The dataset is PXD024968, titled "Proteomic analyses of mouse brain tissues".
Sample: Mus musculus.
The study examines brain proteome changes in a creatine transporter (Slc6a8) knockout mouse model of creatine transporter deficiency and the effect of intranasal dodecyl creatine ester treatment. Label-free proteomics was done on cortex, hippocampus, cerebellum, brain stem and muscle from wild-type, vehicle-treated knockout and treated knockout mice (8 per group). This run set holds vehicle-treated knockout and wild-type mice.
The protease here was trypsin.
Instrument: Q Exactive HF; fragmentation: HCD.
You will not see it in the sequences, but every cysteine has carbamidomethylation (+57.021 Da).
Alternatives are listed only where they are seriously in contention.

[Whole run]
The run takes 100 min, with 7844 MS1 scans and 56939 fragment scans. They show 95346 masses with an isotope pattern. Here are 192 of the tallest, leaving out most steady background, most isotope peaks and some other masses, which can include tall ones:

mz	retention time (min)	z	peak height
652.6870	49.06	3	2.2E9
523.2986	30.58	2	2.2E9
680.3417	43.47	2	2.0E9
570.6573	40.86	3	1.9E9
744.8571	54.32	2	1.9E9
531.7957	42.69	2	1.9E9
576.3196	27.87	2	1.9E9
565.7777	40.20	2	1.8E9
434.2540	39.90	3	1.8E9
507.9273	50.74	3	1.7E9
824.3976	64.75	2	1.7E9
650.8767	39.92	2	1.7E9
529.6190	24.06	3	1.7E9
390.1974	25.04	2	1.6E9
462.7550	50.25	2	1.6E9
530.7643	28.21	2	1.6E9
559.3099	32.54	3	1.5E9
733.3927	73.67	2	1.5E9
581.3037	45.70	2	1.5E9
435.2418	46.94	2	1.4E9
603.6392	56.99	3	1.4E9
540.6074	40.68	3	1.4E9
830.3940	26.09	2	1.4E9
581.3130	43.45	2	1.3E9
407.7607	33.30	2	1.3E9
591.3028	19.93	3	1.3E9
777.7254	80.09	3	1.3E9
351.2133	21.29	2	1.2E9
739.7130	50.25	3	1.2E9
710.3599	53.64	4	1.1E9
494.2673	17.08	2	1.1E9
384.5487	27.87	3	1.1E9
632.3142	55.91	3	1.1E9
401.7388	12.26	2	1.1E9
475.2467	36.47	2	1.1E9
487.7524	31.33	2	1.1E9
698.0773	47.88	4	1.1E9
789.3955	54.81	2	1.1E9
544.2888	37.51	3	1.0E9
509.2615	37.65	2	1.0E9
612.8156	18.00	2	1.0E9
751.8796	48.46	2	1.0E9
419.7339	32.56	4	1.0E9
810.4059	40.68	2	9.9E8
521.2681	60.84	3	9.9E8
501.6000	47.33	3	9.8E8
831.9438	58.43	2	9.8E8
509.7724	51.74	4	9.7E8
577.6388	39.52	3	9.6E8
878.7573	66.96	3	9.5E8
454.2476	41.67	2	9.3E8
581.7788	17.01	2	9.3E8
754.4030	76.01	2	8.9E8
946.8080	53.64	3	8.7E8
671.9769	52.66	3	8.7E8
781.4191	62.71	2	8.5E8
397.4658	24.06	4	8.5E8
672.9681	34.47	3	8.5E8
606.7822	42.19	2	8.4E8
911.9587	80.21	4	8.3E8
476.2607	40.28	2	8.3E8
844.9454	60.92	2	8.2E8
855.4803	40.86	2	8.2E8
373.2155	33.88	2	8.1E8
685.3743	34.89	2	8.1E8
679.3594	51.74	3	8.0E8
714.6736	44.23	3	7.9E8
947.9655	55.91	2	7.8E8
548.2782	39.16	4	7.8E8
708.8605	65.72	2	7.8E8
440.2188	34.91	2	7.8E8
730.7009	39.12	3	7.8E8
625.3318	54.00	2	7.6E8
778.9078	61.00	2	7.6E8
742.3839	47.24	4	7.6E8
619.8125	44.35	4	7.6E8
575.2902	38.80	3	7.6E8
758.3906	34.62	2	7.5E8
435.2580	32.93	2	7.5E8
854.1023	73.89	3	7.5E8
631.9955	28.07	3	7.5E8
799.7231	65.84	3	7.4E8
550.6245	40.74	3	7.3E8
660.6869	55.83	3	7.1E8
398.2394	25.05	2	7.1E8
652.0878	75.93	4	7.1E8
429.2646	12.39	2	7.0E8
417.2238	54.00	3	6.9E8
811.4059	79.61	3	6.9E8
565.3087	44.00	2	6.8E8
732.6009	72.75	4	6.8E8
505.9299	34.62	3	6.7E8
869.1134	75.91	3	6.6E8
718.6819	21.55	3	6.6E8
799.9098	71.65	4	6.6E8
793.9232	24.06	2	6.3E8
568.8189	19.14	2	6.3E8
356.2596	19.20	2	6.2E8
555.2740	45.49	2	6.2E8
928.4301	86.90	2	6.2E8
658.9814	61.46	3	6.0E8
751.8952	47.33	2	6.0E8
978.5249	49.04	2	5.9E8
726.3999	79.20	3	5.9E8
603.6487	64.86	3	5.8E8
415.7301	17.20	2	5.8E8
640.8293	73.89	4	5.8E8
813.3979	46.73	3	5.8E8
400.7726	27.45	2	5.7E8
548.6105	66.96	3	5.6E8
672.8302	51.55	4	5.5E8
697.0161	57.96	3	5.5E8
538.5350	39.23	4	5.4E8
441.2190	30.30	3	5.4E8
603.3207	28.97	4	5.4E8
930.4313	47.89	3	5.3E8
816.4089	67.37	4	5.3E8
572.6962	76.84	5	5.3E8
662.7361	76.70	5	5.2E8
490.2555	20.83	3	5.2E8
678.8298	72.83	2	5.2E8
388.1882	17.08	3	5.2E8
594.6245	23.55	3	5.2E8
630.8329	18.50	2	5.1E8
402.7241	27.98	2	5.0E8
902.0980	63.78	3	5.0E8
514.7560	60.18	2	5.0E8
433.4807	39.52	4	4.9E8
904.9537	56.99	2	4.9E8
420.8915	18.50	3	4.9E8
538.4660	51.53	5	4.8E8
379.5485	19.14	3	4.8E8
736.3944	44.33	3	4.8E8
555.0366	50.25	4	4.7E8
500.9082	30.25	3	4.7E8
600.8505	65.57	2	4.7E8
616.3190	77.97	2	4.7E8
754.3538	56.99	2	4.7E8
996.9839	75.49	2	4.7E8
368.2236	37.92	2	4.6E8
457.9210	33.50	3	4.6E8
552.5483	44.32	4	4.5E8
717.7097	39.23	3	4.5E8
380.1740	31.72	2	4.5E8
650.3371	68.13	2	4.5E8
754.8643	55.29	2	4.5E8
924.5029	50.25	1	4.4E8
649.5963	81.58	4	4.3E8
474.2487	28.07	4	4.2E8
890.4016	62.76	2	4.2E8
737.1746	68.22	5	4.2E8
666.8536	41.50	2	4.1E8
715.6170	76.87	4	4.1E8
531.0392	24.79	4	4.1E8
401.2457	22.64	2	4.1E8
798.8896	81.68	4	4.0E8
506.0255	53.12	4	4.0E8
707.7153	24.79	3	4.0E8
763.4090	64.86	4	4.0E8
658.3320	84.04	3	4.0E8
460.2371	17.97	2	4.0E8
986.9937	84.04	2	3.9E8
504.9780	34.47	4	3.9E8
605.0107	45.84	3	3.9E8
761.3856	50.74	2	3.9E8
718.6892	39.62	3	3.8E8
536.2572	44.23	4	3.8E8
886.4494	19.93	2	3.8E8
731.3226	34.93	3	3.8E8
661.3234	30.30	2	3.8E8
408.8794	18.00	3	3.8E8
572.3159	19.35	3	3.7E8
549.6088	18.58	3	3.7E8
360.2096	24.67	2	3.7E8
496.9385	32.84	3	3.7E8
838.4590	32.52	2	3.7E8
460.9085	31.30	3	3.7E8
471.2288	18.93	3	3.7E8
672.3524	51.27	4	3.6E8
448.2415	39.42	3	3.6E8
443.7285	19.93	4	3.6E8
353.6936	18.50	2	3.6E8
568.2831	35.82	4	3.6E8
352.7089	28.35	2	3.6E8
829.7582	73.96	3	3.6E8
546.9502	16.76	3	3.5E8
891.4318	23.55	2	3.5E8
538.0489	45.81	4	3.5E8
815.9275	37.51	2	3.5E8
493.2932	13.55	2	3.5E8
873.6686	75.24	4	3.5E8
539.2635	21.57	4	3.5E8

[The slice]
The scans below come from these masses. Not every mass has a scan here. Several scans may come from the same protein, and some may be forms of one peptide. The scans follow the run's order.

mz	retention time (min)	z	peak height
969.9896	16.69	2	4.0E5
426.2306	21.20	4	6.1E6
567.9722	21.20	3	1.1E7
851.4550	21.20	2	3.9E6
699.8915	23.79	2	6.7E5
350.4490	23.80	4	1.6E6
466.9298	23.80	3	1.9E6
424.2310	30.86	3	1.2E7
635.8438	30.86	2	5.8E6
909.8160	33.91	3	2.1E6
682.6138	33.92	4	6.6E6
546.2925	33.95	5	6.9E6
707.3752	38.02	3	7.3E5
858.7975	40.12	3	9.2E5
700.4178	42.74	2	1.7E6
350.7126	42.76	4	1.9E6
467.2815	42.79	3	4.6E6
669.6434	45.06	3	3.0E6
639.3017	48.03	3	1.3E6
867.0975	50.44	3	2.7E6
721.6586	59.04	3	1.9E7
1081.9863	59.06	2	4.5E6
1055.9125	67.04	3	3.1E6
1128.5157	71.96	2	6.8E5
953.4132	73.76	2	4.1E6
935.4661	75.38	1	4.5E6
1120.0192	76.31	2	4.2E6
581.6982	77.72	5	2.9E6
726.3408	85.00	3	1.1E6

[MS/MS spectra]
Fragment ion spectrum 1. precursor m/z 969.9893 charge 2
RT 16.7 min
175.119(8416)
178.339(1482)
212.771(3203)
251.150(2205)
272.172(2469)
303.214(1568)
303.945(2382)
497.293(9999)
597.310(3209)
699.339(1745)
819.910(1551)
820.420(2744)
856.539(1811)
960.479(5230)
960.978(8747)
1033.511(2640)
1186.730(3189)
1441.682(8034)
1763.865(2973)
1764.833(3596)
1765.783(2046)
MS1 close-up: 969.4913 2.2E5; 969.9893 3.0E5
Assignments:
y1 +R 175.119
y2 +K 303.214
y4 +GH 497.293
b2 +HL 251.150
b13 1441.682
b16 +GHK 1763.865
precursor-H2O²⁺ 960.479
precursor-NH3²⁺ 960.978
Interpretation: HLALSNNFRGESDGHKR picked at isotope +1, probability 0.90
From: Titin (Ttn, A2ASS6)

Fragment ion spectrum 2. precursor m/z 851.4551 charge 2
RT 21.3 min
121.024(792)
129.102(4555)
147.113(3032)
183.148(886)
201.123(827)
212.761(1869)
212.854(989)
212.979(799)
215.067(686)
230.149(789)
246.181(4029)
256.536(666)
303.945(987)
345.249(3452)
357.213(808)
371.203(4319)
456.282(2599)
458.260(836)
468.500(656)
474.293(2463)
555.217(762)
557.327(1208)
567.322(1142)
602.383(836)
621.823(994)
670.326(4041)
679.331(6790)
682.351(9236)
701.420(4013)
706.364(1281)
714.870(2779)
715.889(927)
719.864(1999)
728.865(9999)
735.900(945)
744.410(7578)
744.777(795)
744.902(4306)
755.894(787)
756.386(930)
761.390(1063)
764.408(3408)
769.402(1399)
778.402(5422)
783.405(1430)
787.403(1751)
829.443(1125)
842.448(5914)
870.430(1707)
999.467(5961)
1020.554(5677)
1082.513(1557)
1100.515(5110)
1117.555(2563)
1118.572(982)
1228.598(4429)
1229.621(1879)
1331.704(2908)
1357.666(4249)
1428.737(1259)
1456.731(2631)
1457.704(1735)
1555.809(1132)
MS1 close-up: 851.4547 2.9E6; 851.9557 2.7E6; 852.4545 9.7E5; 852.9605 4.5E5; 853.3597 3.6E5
Assignments:
y1 +K 147.113
y2 +V 246.181
y3 +V 345.249
y4 +E 474.293
y5 +K 602.383
y9 1020.554
y12 +PVD 1331.704
y13²⁺ +R 744.410
b3 +VDR 371.203
b5 +PV 567.322
b6 +D 682.351
b7 +T 783.405
b8 +S 870.430
b9 +E 999.467
b10 +T 1100.515
b11 +K 1228.598
b12 +E 1357.666
b12²⁺ 679.331
b13 +V 1456.731
b13²⁺ 728.865
b14 +V 1555.809
b14²⁺ 778.402
y1-H2O 129.102
y4-H2O 456.282
y10-H2O 1117.555
y10-NH3 1118.572
y13-NH3²⁺ 735.900
b10-H2O 1082.513
b12-H2O²⁺ 670.326
b13-H2O²⁺ 719.864
b14-H2O²⁺ 769.402
a13 1428.737
precursor-H2O²⁺ 842.448
int(TK) 230.149
int(KEV) 357.213
int(TKEV) 458.260
Interpretation: VDRPVDTSETKEVVK, probability 0.99
From: Titin (Ttn, A2ASS6)

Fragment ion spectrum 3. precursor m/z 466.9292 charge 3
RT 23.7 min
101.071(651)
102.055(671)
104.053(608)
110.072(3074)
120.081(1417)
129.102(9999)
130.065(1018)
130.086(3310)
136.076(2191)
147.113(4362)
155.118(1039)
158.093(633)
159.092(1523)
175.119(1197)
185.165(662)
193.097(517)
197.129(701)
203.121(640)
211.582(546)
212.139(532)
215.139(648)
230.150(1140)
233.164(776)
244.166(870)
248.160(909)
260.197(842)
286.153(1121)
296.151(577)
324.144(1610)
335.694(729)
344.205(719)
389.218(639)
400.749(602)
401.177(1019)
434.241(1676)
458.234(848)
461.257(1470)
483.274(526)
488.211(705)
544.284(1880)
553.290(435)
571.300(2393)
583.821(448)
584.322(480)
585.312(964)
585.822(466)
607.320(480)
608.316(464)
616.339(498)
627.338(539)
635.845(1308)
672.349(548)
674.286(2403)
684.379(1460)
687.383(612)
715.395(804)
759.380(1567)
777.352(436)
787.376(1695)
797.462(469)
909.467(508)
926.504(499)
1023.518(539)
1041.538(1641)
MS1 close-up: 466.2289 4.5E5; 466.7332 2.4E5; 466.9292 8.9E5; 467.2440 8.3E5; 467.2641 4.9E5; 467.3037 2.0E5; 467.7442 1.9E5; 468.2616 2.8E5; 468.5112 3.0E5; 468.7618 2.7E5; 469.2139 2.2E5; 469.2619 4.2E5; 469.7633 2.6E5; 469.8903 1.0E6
Assignments:
y1 +K 147.113
y2 +T 248.160
y3 +W 434.241
y4 +H 571.300
y4²⁺ 286.153
y5 +L 684.379
y6 +L 797.462
y7 +E 926.504
y8 +D 1041.538
y9²⁺ +K 585.312
y10²⁺ +T 635.845
b2 +KT 230.150
b6 715.395
b8²⁺ +LH 483.274
y1-H2O 129.102
y1-NH3 130.086
y4-H2O 553.290
y7-NH3 909.467
y8-H2O 1023.518
y10-NH3²⁺ 627.338
b2-H2O 212.139
precursor-NH3³⁺ 461.257
int(HW-CO) 296.151
int(HW) 324.144
immonium E 102.055
immonium H 110.072
immonium W 159.092
Interpretation: KTKDELLHWTK, probability 0.99
From: Titin (Ttn, A2ASS6)

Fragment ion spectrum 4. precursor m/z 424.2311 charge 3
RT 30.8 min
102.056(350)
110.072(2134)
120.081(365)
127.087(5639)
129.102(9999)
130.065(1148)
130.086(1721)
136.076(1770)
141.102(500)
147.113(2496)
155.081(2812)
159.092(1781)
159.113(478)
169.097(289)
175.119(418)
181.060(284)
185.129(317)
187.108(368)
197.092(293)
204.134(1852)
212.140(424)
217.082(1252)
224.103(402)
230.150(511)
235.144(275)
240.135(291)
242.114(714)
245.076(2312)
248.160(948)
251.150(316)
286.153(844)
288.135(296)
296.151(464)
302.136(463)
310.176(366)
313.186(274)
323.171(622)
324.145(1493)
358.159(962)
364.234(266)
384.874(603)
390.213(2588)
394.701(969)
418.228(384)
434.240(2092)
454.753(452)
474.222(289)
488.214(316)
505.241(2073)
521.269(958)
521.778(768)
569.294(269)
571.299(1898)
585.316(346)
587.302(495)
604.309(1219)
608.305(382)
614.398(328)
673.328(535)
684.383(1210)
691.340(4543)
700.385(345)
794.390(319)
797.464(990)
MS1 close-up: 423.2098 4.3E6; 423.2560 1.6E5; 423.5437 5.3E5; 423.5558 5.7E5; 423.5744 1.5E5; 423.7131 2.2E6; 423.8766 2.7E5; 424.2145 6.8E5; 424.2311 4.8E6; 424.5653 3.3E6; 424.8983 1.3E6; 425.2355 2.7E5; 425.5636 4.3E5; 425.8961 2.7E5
Relative to scan 3, this peptide measures about 128.09 Da lighter. Shared peaks include scan 3's y1, y2, y3, y4, y4²⁺, y5, y6 and y9²⁺. Moved by the same mass: scan 3's b6 to 587.302 (b5 here).
Assignments:
y1 +K 147.113
y2 +T 248.160
y3 +W 434.240
y4 +H 571.299
y4²⁺ 286.153
y5 +L 684.383
y6 +L 797.464
y8²⁺ +DE 521.269
y9²⁺ +K 585.316
b2 +TK 230.150
b4 +DE 474.222
b5 +L 587.302
b6 +L 700.385
y1-H2O 129.102
y1-NH3 130.086
y7-H2O²⁺ 454.753
b2-H2O 212.140
b5-H2O 569.294
precursor-H2O³⁺ 418.228
int(DEL) 358.159
int(LLH) 364.234
immonium E 102.056
immonium H 110.072
immonium W 159.092
Interpretation: TKDELLHWTK, probability 0.99
From: Titin (Ttn, A2ASS6)

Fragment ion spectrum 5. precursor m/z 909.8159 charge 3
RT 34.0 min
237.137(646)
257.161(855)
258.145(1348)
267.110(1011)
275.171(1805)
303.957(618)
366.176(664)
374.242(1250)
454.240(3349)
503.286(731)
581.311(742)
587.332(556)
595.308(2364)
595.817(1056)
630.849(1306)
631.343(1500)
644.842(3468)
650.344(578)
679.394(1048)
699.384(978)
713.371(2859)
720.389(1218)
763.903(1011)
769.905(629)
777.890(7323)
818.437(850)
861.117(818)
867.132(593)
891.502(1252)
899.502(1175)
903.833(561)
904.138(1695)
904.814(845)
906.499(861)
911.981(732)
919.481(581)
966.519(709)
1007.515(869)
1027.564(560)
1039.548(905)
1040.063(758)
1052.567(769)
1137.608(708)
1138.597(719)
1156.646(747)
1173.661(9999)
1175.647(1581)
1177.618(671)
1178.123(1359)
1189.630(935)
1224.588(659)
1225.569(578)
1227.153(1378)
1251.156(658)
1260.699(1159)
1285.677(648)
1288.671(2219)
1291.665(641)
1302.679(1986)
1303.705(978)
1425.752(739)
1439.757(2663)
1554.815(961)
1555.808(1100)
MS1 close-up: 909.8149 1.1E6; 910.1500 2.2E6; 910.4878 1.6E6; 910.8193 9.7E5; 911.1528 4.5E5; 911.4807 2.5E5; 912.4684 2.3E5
Assignments:
y2 +QK 275.171
y3 +V 374.242
y4 +E 503.286
y5 +F 650.344
y7 +LQ 891.502
y10 +PGK 1173.661
y10²⁺ 587.332
y12 +HE 1439.757
y12²⁺ 720.389
y13²⁺ +V 769.905
y15²⁺ +FH 911.981
y19²⁺ 1137.608
b4 454.240
b6 +PK 679.394
b9 +PEF 1052.567
b10 +H 1189.630
b10²⁺ 595.308
b11 +V 1288.671
b11²⁺ 644.842
b12 +H 1425.752
b12²⁺ 713.371
b13²⁺ +E 777.890
b18²⁺ 1039.548
b20²⁺ +FE 1177.618
b21²⁺ +V 1227.153
y2-H2O 257.161
y2-NH3 258.145
y10-NH3 1156.646
y11-NH3 1285.677
b17-H2O²⁺ 966.519
precursor-NH3³⁺ 904.138
int(HV) 237.137
int(HE) 267.110
int(VHE) 366.176
b20²⁺+i 1178.123
Interpretation: RAPEPKPEFHVHEPGKLQFEVQK, probability 0.99
From: Titin (Ttn, A2ASS6)

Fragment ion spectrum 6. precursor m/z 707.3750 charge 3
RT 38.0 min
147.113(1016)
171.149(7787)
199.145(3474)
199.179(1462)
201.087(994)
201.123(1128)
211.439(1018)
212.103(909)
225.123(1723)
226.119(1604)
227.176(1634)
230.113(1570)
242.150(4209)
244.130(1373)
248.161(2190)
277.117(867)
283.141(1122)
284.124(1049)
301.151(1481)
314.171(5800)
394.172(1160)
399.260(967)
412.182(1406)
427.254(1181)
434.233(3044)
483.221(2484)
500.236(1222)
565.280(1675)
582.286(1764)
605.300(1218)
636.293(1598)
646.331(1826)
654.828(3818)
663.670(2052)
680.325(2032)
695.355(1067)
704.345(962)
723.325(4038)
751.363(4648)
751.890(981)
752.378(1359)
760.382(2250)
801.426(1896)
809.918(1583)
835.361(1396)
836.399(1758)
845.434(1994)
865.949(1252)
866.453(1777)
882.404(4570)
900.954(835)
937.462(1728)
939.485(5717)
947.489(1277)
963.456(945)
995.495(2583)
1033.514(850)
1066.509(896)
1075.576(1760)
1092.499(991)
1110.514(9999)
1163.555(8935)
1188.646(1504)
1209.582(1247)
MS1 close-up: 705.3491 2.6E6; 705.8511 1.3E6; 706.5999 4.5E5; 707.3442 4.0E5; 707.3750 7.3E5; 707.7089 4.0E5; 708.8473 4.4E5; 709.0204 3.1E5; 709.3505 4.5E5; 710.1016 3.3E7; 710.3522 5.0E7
Assignments:
y1 +K 147.113
y2 +T 248.161
y5 +TSE 565.280
y5²⁺ 283.141
y13²⁺ 751.890
y14²⁺ +V 801.426
y15²⁺ +E 865.949
y16²⁺ +F 939.485
b2 +LQ 242.150
b2-NH3 225.123
y15²⁺+i 866.453
Interpretation: LQFEVQKVDRPVDTSETK picked at isotope +1, probability 0.90
From: Titin (Ttn, A2ASS6)

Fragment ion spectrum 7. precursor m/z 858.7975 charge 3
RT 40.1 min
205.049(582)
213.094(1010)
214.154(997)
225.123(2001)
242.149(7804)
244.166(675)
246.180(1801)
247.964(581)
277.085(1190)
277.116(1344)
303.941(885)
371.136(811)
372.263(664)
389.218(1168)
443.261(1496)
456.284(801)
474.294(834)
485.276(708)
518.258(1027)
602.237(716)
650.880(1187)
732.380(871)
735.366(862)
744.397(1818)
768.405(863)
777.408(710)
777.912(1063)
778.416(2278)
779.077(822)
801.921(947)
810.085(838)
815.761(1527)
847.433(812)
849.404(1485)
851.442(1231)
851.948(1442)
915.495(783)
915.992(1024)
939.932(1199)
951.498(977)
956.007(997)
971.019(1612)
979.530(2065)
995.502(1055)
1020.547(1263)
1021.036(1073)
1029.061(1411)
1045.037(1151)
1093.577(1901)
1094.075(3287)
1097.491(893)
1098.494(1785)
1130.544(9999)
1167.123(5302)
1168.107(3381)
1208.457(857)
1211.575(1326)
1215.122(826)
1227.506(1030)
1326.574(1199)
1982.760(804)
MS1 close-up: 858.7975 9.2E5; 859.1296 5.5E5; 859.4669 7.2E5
Against scan 2, this peptide measures about 872.48 Da heavier. The peaks in common include scan 2's y2, y4, y9 and y13²⁺.
Assignments:
y2 +VK 246.180
y4 +EV 474.294
y9 1020.547
y13²⁺ 744.397
y14²⁺ +D 801.921
y15²⁺ +V 851.442
y16²⁺ +K 915.495
y17²⁺ +Q 979.530
y18²⁺ +V 1029.061
y19²⁺ +E 1093.577
y20²⁺ +F 1167.123
y20³⁺ 778.416
b2 +LQ 242.149
b3 +F 389.218
b4 +E 518.258
b13²⁺ 777.912
y4-H2O 456.284
y17-NH3²⁺ 971.019
b2-NH3 225.123
a2 214.154
y15²⁺+i 851.948
y16²⁺+i 915.992
y19²⁺+i 1094.075
Interpretation: LQFEVQKVDRPVDTSETKEVVK, probability 0.99
From: Titin (Ttn, A2ASS6)

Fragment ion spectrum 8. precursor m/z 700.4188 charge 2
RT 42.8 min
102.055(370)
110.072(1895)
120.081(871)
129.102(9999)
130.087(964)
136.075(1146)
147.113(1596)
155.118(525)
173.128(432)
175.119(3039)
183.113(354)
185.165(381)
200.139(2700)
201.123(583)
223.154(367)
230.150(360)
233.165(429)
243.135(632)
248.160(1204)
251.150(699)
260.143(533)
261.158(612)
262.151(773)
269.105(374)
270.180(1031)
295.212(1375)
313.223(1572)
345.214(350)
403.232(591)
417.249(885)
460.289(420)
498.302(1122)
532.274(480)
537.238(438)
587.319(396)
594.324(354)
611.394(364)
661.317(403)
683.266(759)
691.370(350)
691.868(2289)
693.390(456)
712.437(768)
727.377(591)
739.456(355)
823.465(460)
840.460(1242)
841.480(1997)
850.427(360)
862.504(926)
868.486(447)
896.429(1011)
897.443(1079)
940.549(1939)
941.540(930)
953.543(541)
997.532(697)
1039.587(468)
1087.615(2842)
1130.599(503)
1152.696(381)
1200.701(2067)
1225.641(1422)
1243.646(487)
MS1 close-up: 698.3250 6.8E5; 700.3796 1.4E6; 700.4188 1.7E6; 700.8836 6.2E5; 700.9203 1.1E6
Assignments:
y1 +K 147.113
y2 +T 248.160
y4 +HI 498.302
y5 +L 611.394
y6 +T 712.437
y7 +E 841.480
y8 +V 940.549
y9 +F 1087.615
y10 +L 1200.701
b2 +AK 200.139
b3 +L 313.223
b4 +F 460.289
b9 1039.587
y1-H2O 129.102
y1-NH3 130.087
y2-H2O 230.150
y7-H2O 823.465
b2-NH3 183.113
b3-H2O 295.212
immonium E 102.055
immonium H 110.072
immonium F 120.081
Interpretation: AKLFVETLHITK, probability 0.99
From: Titin (Ttn, A2ASS6)
Likely co-fragmented peptide: RIQLVEEELDR, charge 2, m/z 700.38; its peaks: y1 175.119, y3 403.232, y4 532.274, y5 661.317, b7 868.486, b8 997.532, b10 1225.641, y10 1243.646

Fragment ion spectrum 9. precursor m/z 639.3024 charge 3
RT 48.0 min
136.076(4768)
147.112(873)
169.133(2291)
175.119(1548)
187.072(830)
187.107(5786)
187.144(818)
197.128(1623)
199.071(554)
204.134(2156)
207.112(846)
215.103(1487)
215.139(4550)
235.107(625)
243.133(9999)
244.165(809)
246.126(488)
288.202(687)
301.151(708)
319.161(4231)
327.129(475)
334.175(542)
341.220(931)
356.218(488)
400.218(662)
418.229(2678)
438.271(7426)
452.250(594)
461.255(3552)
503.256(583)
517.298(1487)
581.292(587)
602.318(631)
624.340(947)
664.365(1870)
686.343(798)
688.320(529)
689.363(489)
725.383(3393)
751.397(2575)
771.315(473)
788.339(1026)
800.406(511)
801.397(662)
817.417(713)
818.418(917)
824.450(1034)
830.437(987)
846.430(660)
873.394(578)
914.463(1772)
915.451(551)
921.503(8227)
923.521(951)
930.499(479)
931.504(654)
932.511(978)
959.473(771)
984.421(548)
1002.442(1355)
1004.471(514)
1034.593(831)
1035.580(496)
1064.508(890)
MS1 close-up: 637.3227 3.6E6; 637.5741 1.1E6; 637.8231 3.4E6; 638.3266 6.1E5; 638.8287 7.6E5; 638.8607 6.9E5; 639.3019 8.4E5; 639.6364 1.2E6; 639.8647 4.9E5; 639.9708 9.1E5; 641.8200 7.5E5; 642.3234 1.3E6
Assignments:
y1 +K 147.112
y2 +G 204.134
y3 +D 319.161
y4 +V 418.229
y5 +V 517.298
y6 +F 664.365
y7 +S 751.397
y8 +Y 914.463
b2 +DV 215.103
b6 688.320
b8 +QG 873.394
b9 +E 1002.442
y3-H2O 301.151
y4-H2O 400.218
b9-H2O 984.421
a2 187.107
int(SFV) 334.175
immonium Y 136.076
Interpretation: DVTKEDQGEYSFVVDGK, probability 0.99
From: Titin (Ttn, A2ASS6)
Likely co-fragmented peptide: LEIPVTGEPPPK, charge 2, m/z 638.86; its peaks: b2 243.133, y2 244.165, y3 341.220, b3 356.218, y4 438.271, y7 725.383, y8 824.450, y9 921.503, y10 1034.593

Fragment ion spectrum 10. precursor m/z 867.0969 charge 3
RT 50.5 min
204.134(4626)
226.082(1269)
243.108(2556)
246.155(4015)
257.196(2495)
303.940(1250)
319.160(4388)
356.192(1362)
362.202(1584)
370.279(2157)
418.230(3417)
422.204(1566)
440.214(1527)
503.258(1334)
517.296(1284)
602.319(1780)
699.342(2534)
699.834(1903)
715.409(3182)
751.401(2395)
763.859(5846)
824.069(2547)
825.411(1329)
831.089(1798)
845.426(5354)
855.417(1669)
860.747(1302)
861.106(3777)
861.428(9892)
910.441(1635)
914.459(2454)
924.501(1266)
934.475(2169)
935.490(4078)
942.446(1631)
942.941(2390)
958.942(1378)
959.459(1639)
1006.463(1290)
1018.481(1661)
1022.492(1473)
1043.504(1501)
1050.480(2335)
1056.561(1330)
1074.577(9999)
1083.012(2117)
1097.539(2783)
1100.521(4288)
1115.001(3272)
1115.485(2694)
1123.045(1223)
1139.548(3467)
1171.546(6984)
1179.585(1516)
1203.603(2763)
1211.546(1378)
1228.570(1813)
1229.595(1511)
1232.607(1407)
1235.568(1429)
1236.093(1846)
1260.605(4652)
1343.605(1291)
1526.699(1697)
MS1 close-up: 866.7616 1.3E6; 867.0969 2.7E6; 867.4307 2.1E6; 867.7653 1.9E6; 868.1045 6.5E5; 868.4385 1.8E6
Against scan 9, this peptide measures about 683.38 Da heavier. The peaks in common include scan 9's y2, y3, y4, y5, y7 and y8.
Assignments:
y2 +GK 204.134
y3 +D 319.160
y4 +V 418.230
y5 +V 517.296
y7 +SF 751.401
y8 +Y 914.459
y9 +E 1043.504
y10 +G 1100.521
y11 +Q 1228.570
y12 +D 1343.605
y18²⁺ 1022.492
b2 +QN 243.108
b3 +L 356.192
y11-NH3 1211.546
b2-NH3 226.082
b4-NH3 440.214
b17-H2O²⁺ 959.459
b19-NH3²⁺ 1083.012
precursor-NH3³⁺ 861.428
Interpretation: QNLTVKDVTKEDQGEYSFVVDGK, probability 0.99
From: Titin (Ttn, A2ASS6)

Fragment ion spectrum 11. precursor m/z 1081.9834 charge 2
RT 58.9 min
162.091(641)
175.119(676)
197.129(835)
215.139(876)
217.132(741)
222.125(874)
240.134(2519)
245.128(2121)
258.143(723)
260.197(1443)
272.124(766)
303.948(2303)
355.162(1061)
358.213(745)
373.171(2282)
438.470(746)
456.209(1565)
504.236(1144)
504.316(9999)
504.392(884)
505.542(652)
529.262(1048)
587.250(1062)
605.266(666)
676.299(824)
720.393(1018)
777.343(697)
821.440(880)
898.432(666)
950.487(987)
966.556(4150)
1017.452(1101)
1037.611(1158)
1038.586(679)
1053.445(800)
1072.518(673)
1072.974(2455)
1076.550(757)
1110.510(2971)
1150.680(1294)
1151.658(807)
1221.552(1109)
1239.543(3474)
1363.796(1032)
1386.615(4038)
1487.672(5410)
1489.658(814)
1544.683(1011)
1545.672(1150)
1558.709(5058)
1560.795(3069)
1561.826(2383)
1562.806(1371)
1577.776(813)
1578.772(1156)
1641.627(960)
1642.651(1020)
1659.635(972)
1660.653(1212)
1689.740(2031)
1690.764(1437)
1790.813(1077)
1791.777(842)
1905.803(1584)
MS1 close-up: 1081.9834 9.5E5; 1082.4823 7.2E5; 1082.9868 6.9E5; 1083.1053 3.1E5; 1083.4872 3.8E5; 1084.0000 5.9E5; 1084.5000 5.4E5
Assignments:
y2 +IK 260.197
y4 +PF 504.316
y6 +SE 720.393
y7 +T 821.440
y8 +E 950.487
y9 +C 1110.510
y10 +E 1239.543
y11 +F 1386.615
y12 +T 1487.672
y13 +A 1558.709
y14 +M 1689.740
y15 +T 1790.813
y16 +D 1905.803
y17²⁺ +K 1017.452
b2 +EK 258.143
b3 +D 373.171
b5 +TM 605.266
b6 +A 676.299
b7 +T 777.343
b9 +FE 1053.445
b14 1659.635
y10-H2O 1221.552
b2-H2O 240.134
b3-H2O 355.162
b4-H2O 456.209
b5-H2O 587.250
b14-H2O 1641.627
b14-NH3 1642.651
precursor-H2O²⁺ 1072.974
int(PF-CO) 217.132
int(PF) 245.128
int(PFI) 358.213
Interpretation: EKDTMATFECETSEPFIK, probability 0.99
From: Titin (Ttn, A2ASS6)

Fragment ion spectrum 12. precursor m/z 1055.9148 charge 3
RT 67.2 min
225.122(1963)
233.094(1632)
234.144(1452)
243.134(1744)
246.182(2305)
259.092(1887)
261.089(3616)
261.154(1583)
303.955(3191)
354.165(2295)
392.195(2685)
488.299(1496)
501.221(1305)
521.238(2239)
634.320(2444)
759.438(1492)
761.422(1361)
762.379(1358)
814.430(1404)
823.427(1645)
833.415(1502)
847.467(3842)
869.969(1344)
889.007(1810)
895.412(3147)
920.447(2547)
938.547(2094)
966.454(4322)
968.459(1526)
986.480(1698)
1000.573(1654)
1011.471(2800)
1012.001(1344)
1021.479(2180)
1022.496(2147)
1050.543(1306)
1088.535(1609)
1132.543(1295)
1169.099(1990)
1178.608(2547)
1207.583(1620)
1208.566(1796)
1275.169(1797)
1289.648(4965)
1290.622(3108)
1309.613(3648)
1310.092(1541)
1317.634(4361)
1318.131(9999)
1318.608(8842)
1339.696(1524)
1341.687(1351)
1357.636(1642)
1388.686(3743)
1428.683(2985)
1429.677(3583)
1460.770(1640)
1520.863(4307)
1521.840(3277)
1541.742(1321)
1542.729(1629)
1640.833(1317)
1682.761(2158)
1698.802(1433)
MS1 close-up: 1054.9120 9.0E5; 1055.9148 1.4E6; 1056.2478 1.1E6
Assignments:
y2 +VK 246.182
y4 +LE 488.299
y9 1000.573
y11 +CE 1289.648
y12 +V 1388.686
b14 1520.863
b16²⁺ +QK 889.007
b17²⁺ +V 938.547
b21²⁺ 1169.099
b23²⁺ +IV 1275.169
y14-NH3²⁺ 814.430
Interpretation: MKPRPIAILQGLSDQKVCEGDIVQLEVK picked at isotope +1, probability 0.80
From: Titin (Ttn, A2ASS6), if the peptide is right

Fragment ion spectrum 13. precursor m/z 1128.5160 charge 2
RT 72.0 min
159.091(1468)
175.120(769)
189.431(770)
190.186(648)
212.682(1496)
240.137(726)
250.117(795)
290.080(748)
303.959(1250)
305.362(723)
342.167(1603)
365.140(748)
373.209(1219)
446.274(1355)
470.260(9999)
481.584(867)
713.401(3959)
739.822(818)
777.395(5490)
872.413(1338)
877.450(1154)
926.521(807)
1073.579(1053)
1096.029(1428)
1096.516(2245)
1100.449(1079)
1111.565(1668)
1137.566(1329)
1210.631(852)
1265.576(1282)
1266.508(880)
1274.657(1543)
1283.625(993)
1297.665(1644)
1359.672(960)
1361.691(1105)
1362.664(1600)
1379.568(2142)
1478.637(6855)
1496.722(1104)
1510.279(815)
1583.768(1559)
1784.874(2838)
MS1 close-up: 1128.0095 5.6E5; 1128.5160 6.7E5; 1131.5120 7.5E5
Assignments:
y3 +WLK 446.274
y6 +PSM(ox) 777.395
y9 +FNV 1137.566
y10 +H 1274.657
y11 +S 1361.691
b12 1379.568
b13 +V 1478.637
b13²⁺ 739.822
y6-CH4SO 713.401
y9-CH4SO 1073.579
y10-CH4SO 1210.631
y11-CH4SO 1297.665
b10-H2O 1100.449
immonium W 159.091
Interpretation: AASFECEVSHFNVPSM(ox)WLK picked at isotope +1, probability 0.80
From: Titin (Ttn, A2ASS6), if the peptide is right

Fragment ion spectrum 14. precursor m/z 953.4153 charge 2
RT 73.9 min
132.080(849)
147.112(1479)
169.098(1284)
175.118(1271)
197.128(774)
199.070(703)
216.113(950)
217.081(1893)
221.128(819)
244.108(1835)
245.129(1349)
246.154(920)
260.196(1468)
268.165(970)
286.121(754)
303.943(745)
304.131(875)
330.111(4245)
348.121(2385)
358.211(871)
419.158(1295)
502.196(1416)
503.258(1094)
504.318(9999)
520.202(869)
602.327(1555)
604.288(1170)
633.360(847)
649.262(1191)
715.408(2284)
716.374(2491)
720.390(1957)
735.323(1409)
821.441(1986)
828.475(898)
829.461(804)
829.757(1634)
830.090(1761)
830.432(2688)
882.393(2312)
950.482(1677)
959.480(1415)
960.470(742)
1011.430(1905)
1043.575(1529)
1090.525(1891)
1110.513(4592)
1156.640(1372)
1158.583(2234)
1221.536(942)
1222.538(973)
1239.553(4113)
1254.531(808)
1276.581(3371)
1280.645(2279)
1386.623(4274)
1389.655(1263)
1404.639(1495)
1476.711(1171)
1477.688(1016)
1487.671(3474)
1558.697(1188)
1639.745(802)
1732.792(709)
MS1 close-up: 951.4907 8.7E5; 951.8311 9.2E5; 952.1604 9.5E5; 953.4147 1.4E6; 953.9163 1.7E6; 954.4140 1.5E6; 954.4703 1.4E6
Compared with scan 11, the neutral mass is about 257.14 Da lighter. Recurring here: scan 11's y6, y7, y8, y9, y10, y11, y12 and y13. Shifted by that mass: scan 11's b5 to 348.121 (b3 here), b6 to 419.158 (b4 here), b7 to 520.202 (b5 here).
Assignments:
y1 +K 147.112
y2 +I 260.196
y4 +PF 504.318
y5 +E 633.360
y6 +S 720.390
y7 +T 821.441
y8 +E 950.482
y9 +C 1110.513
y10 +E 1239.553
y11 +F 1386.623
y12 +T 1487.671
y13 +A 1558.697
b2 +DT 217.081
b3 +M 348.121
b4 +A 419.158
b5 +T 520.202
y10-H2O 1221.536
y10-NH3 1222.538
b2-H2O 199.070
b3-H2O 330.111
b5-H2O 502.196
b6-H2O 649.262
int(PF) 245.129
int(TMA-H2O) 286.121
int(TMA) 304.131
int(PFI) 358.211
Interpretation: DTMATFECETSEPFIK, probability 0.99
From: Titin (Ttn, A2ASS6)

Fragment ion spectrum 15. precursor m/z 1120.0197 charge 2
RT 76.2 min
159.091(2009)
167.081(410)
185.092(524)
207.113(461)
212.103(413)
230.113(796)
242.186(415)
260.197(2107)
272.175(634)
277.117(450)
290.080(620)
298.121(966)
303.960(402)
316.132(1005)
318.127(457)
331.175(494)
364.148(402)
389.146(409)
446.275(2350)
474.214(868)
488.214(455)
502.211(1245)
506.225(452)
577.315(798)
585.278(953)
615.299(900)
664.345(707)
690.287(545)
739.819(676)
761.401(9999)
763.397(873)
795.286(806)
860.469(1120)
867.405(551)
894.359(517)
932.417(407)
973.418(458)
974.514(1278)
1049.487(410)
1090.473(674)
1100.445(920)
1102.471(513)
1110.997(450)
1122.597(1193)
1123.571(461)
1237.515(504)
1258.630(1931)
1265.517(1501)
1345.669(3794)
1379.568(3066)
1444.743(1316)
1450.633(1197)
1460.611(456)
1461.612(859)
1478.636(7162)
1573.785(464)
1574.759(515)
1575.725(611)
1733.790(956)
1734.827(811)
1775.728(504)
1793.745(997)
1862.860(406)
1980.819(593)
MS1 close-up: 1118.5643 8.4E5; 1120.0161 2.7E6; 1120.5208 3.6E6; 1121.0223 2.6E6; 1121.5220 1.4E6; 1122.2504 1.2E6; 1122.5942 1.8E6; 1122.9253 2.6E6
Assignments:
y2 +LK 260.197
y3 +W 446.275
y4 +M 577.315
y5 +S 664.345
y6 +P 761.401
y7 +V 860.469
y8 +N 974.514
y10 +HF 1258.630
y11 +S 1345.669
y12 +V 1444.743
y13 +E 1573.785
y14 +C 1733.790
y14²⁺ 867.405
y15 +E 1862.860
b3 +AAS 230.113
b5 +FE 506.225
b7 +CE 795.286
b8 +V 894.359
b11 +SHF 1265.517
b12 +N 1379.568
b12²⁺ 690.287
b13 +V 1478.636
b13²⁺ 739.819
b16 +PSM 1793.745
y2-H2O 242.186
b3-H2O 212.103
b5-H2O 488.214
b10-H2O 1100.445
b13-H2O 1460.611
b13-NH3 1461.612
b16-H2O 1775.728
a13 1450.633
precursor-H2O²⁺ 1110.997
int(PS-H2O) 167.081
int(PS) 185.092
int(FE) 277.117
int(EC) 290.080
int(PSM-H2O) 298.121
int(PSM) 316.132
int(MW) 318.127
int(SFE) 364.148
int(CEV) 389.146
int(PSMW) 502.211
int(PSMWL) 615.299
immonium W 159.091
Interpretation: AASFECEVSHFNVPSMWLK, probability 0.99
From: Titin (Ttn, A2ASS6)

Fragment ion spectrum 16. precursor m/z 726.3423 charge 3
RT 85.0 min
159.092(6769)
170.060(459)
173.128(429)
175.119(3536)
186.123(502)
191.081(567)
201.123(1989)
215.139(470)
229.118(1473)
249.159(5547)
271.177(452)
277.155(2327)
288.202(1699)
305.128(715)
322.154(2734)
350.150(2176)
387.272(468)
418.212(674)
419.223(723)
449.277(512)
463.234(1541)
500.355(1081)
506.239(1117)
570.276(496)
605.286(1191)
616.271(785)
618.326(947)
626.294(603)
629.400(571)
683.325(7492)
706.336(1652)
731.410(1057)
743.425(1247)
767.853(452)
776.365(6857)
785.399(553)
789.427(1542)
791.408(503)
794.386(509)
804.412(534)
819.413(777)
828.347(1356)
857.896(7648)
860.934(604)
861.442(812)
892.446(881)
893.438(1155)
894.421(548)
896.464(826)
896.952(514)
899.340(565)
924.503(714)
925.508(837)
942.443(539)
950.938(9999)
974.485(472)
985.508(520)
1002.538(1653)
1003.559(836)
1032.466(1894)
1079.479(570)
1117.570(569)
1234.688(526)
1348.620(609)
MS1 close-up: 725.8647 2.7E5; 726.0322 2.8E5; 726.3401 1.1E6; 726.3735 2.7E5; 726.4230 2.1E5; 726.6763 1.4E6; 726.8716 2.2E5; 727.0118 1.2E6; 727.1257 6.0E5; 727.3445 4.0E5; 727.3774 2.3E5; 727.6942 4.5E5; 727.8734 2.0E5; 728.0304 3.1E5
Assignments:
y1 +R 175.119
y2 +I 288.202
y3 +V 387.272
y4 +L 500.355
y5 +E 629.400
y6 +C 789.427
y8 +NV 1002.538
y9 +D 1117.570
y11²⁺ +PE(na) 683.325
y12²⁺ +W 776.365
y13²⁺ +Y 857.896
y14²⁺ +W 950.938
y15²⁺ +Y 1032.466
b2 +IY 277.155
b3 +W 463.234
b4 +Y 626.294
y2-NH3 271.177
y8-NH3 985.508
y11-NH3 1348.620
y12-NH3²⁺ 767.853
a2 249.159
int(YW-CO) 322.154
int(YW) 350.150
immonium W 159.092
Interpretation: IYWYWPEDNVCELVIR, carrying a sodium ion in place of a proton (+21.982 Da) at an undetermined site, probability 0.90
From: Titin (Ttn, A2ASS6)

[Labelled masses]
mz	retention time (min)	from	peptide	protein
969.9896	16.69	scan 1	HLALSNNFRGESDGHKR picked at isotope +1	Ttn
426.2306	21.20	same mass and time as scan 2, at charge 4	VDRPVDTSETKEVVK	Ttn
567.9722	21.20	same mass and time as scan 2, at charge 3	VDRPVDTSETKEVVK	Ttn
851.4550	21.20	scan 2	VDRPVDTSETKEVVK	Ttn
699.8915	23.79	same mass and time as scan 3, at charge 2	KTKDELLHWTK	Ttn
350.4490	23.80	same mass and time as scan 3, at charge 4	KTKDELLHWTK	Ttn
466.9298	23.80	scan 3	KTKDELLHWTK	Ttn
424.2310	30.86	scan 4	TKDELLHWTK	Ttn
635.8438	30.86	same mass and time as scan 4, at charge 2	TKDELLHWTK	Ttn
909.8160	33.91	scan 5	RAPEPKPEFHVHEPGKLQFEVQK	Ttn
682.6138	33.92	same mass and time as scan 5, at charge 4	RAPEPKPEFHVHEPGKLQFEVQK	Ttn
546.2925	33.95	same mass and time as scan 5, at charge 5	RAPEPKPEFHVHEPGKLQFEVQK	Ttn
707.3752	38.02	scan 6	LQFEVQKVDRPVDTSETK picked at isotope +1	Ttn
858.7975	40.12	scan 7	LQFEVQKVDRPVDTSETKEVVK	Ttn
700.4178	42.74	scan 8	AKLFVETLHITK	Ttn
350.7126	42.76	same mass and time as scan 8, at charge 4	AKLFVETLHITK	Ttn
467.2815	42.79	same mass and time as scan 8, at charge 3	AKLFVETLHITK	Ttn
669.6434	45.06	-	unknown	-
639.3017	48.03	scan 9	DVTKEDQGEYSFVVDGK	Ttn
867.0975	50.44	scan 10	QNLTVKDVTKEDQGEYSFVVDGK	Ttn
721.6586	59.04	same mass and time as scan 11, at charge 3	EKDTMATFECETSEPFIK	Ttn
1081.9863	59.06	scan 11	EKDTMATFECETSEPFIK	Ttn
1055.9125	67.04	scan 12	MKPRPIAILQGLSDQKVCEGDIVQLEVK picked at isotope +1 (uncertain)	Ttn, if the peptide is right
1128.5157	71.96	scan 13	AASFECEVSHFNVPSM(ox)WLK picked at isotope +1 (uncertain)	Ttn, if the peptide is right
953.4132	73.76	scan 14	DTMATFECETSEPFIK	Ttn
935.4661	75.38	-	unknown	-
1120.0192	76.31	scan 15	AASFECEVSHFNVPSMWLK	Ttn
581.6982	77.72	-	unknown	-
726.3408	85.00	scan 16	IYWYWPEDNVCELVIR and a sodium ion in place of a proton (+21.982 Da), position not fixed by the fragments	Ttn

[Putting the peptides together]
- Scans 1, 2, 3, 4, 5, 6, 7, 8, 9, 10, 11, 14, 15 and 16: 14 peptides of Titin (Ttn, A2ASS6). These scans cover residues 1947-1984, 2039-2049, 2130-2145, 2193-2210, 2327-2349, 2664-2680, 2881-2892 and 2904-2922 of its 35213 residues. Scans 12 and 13 may belong here too.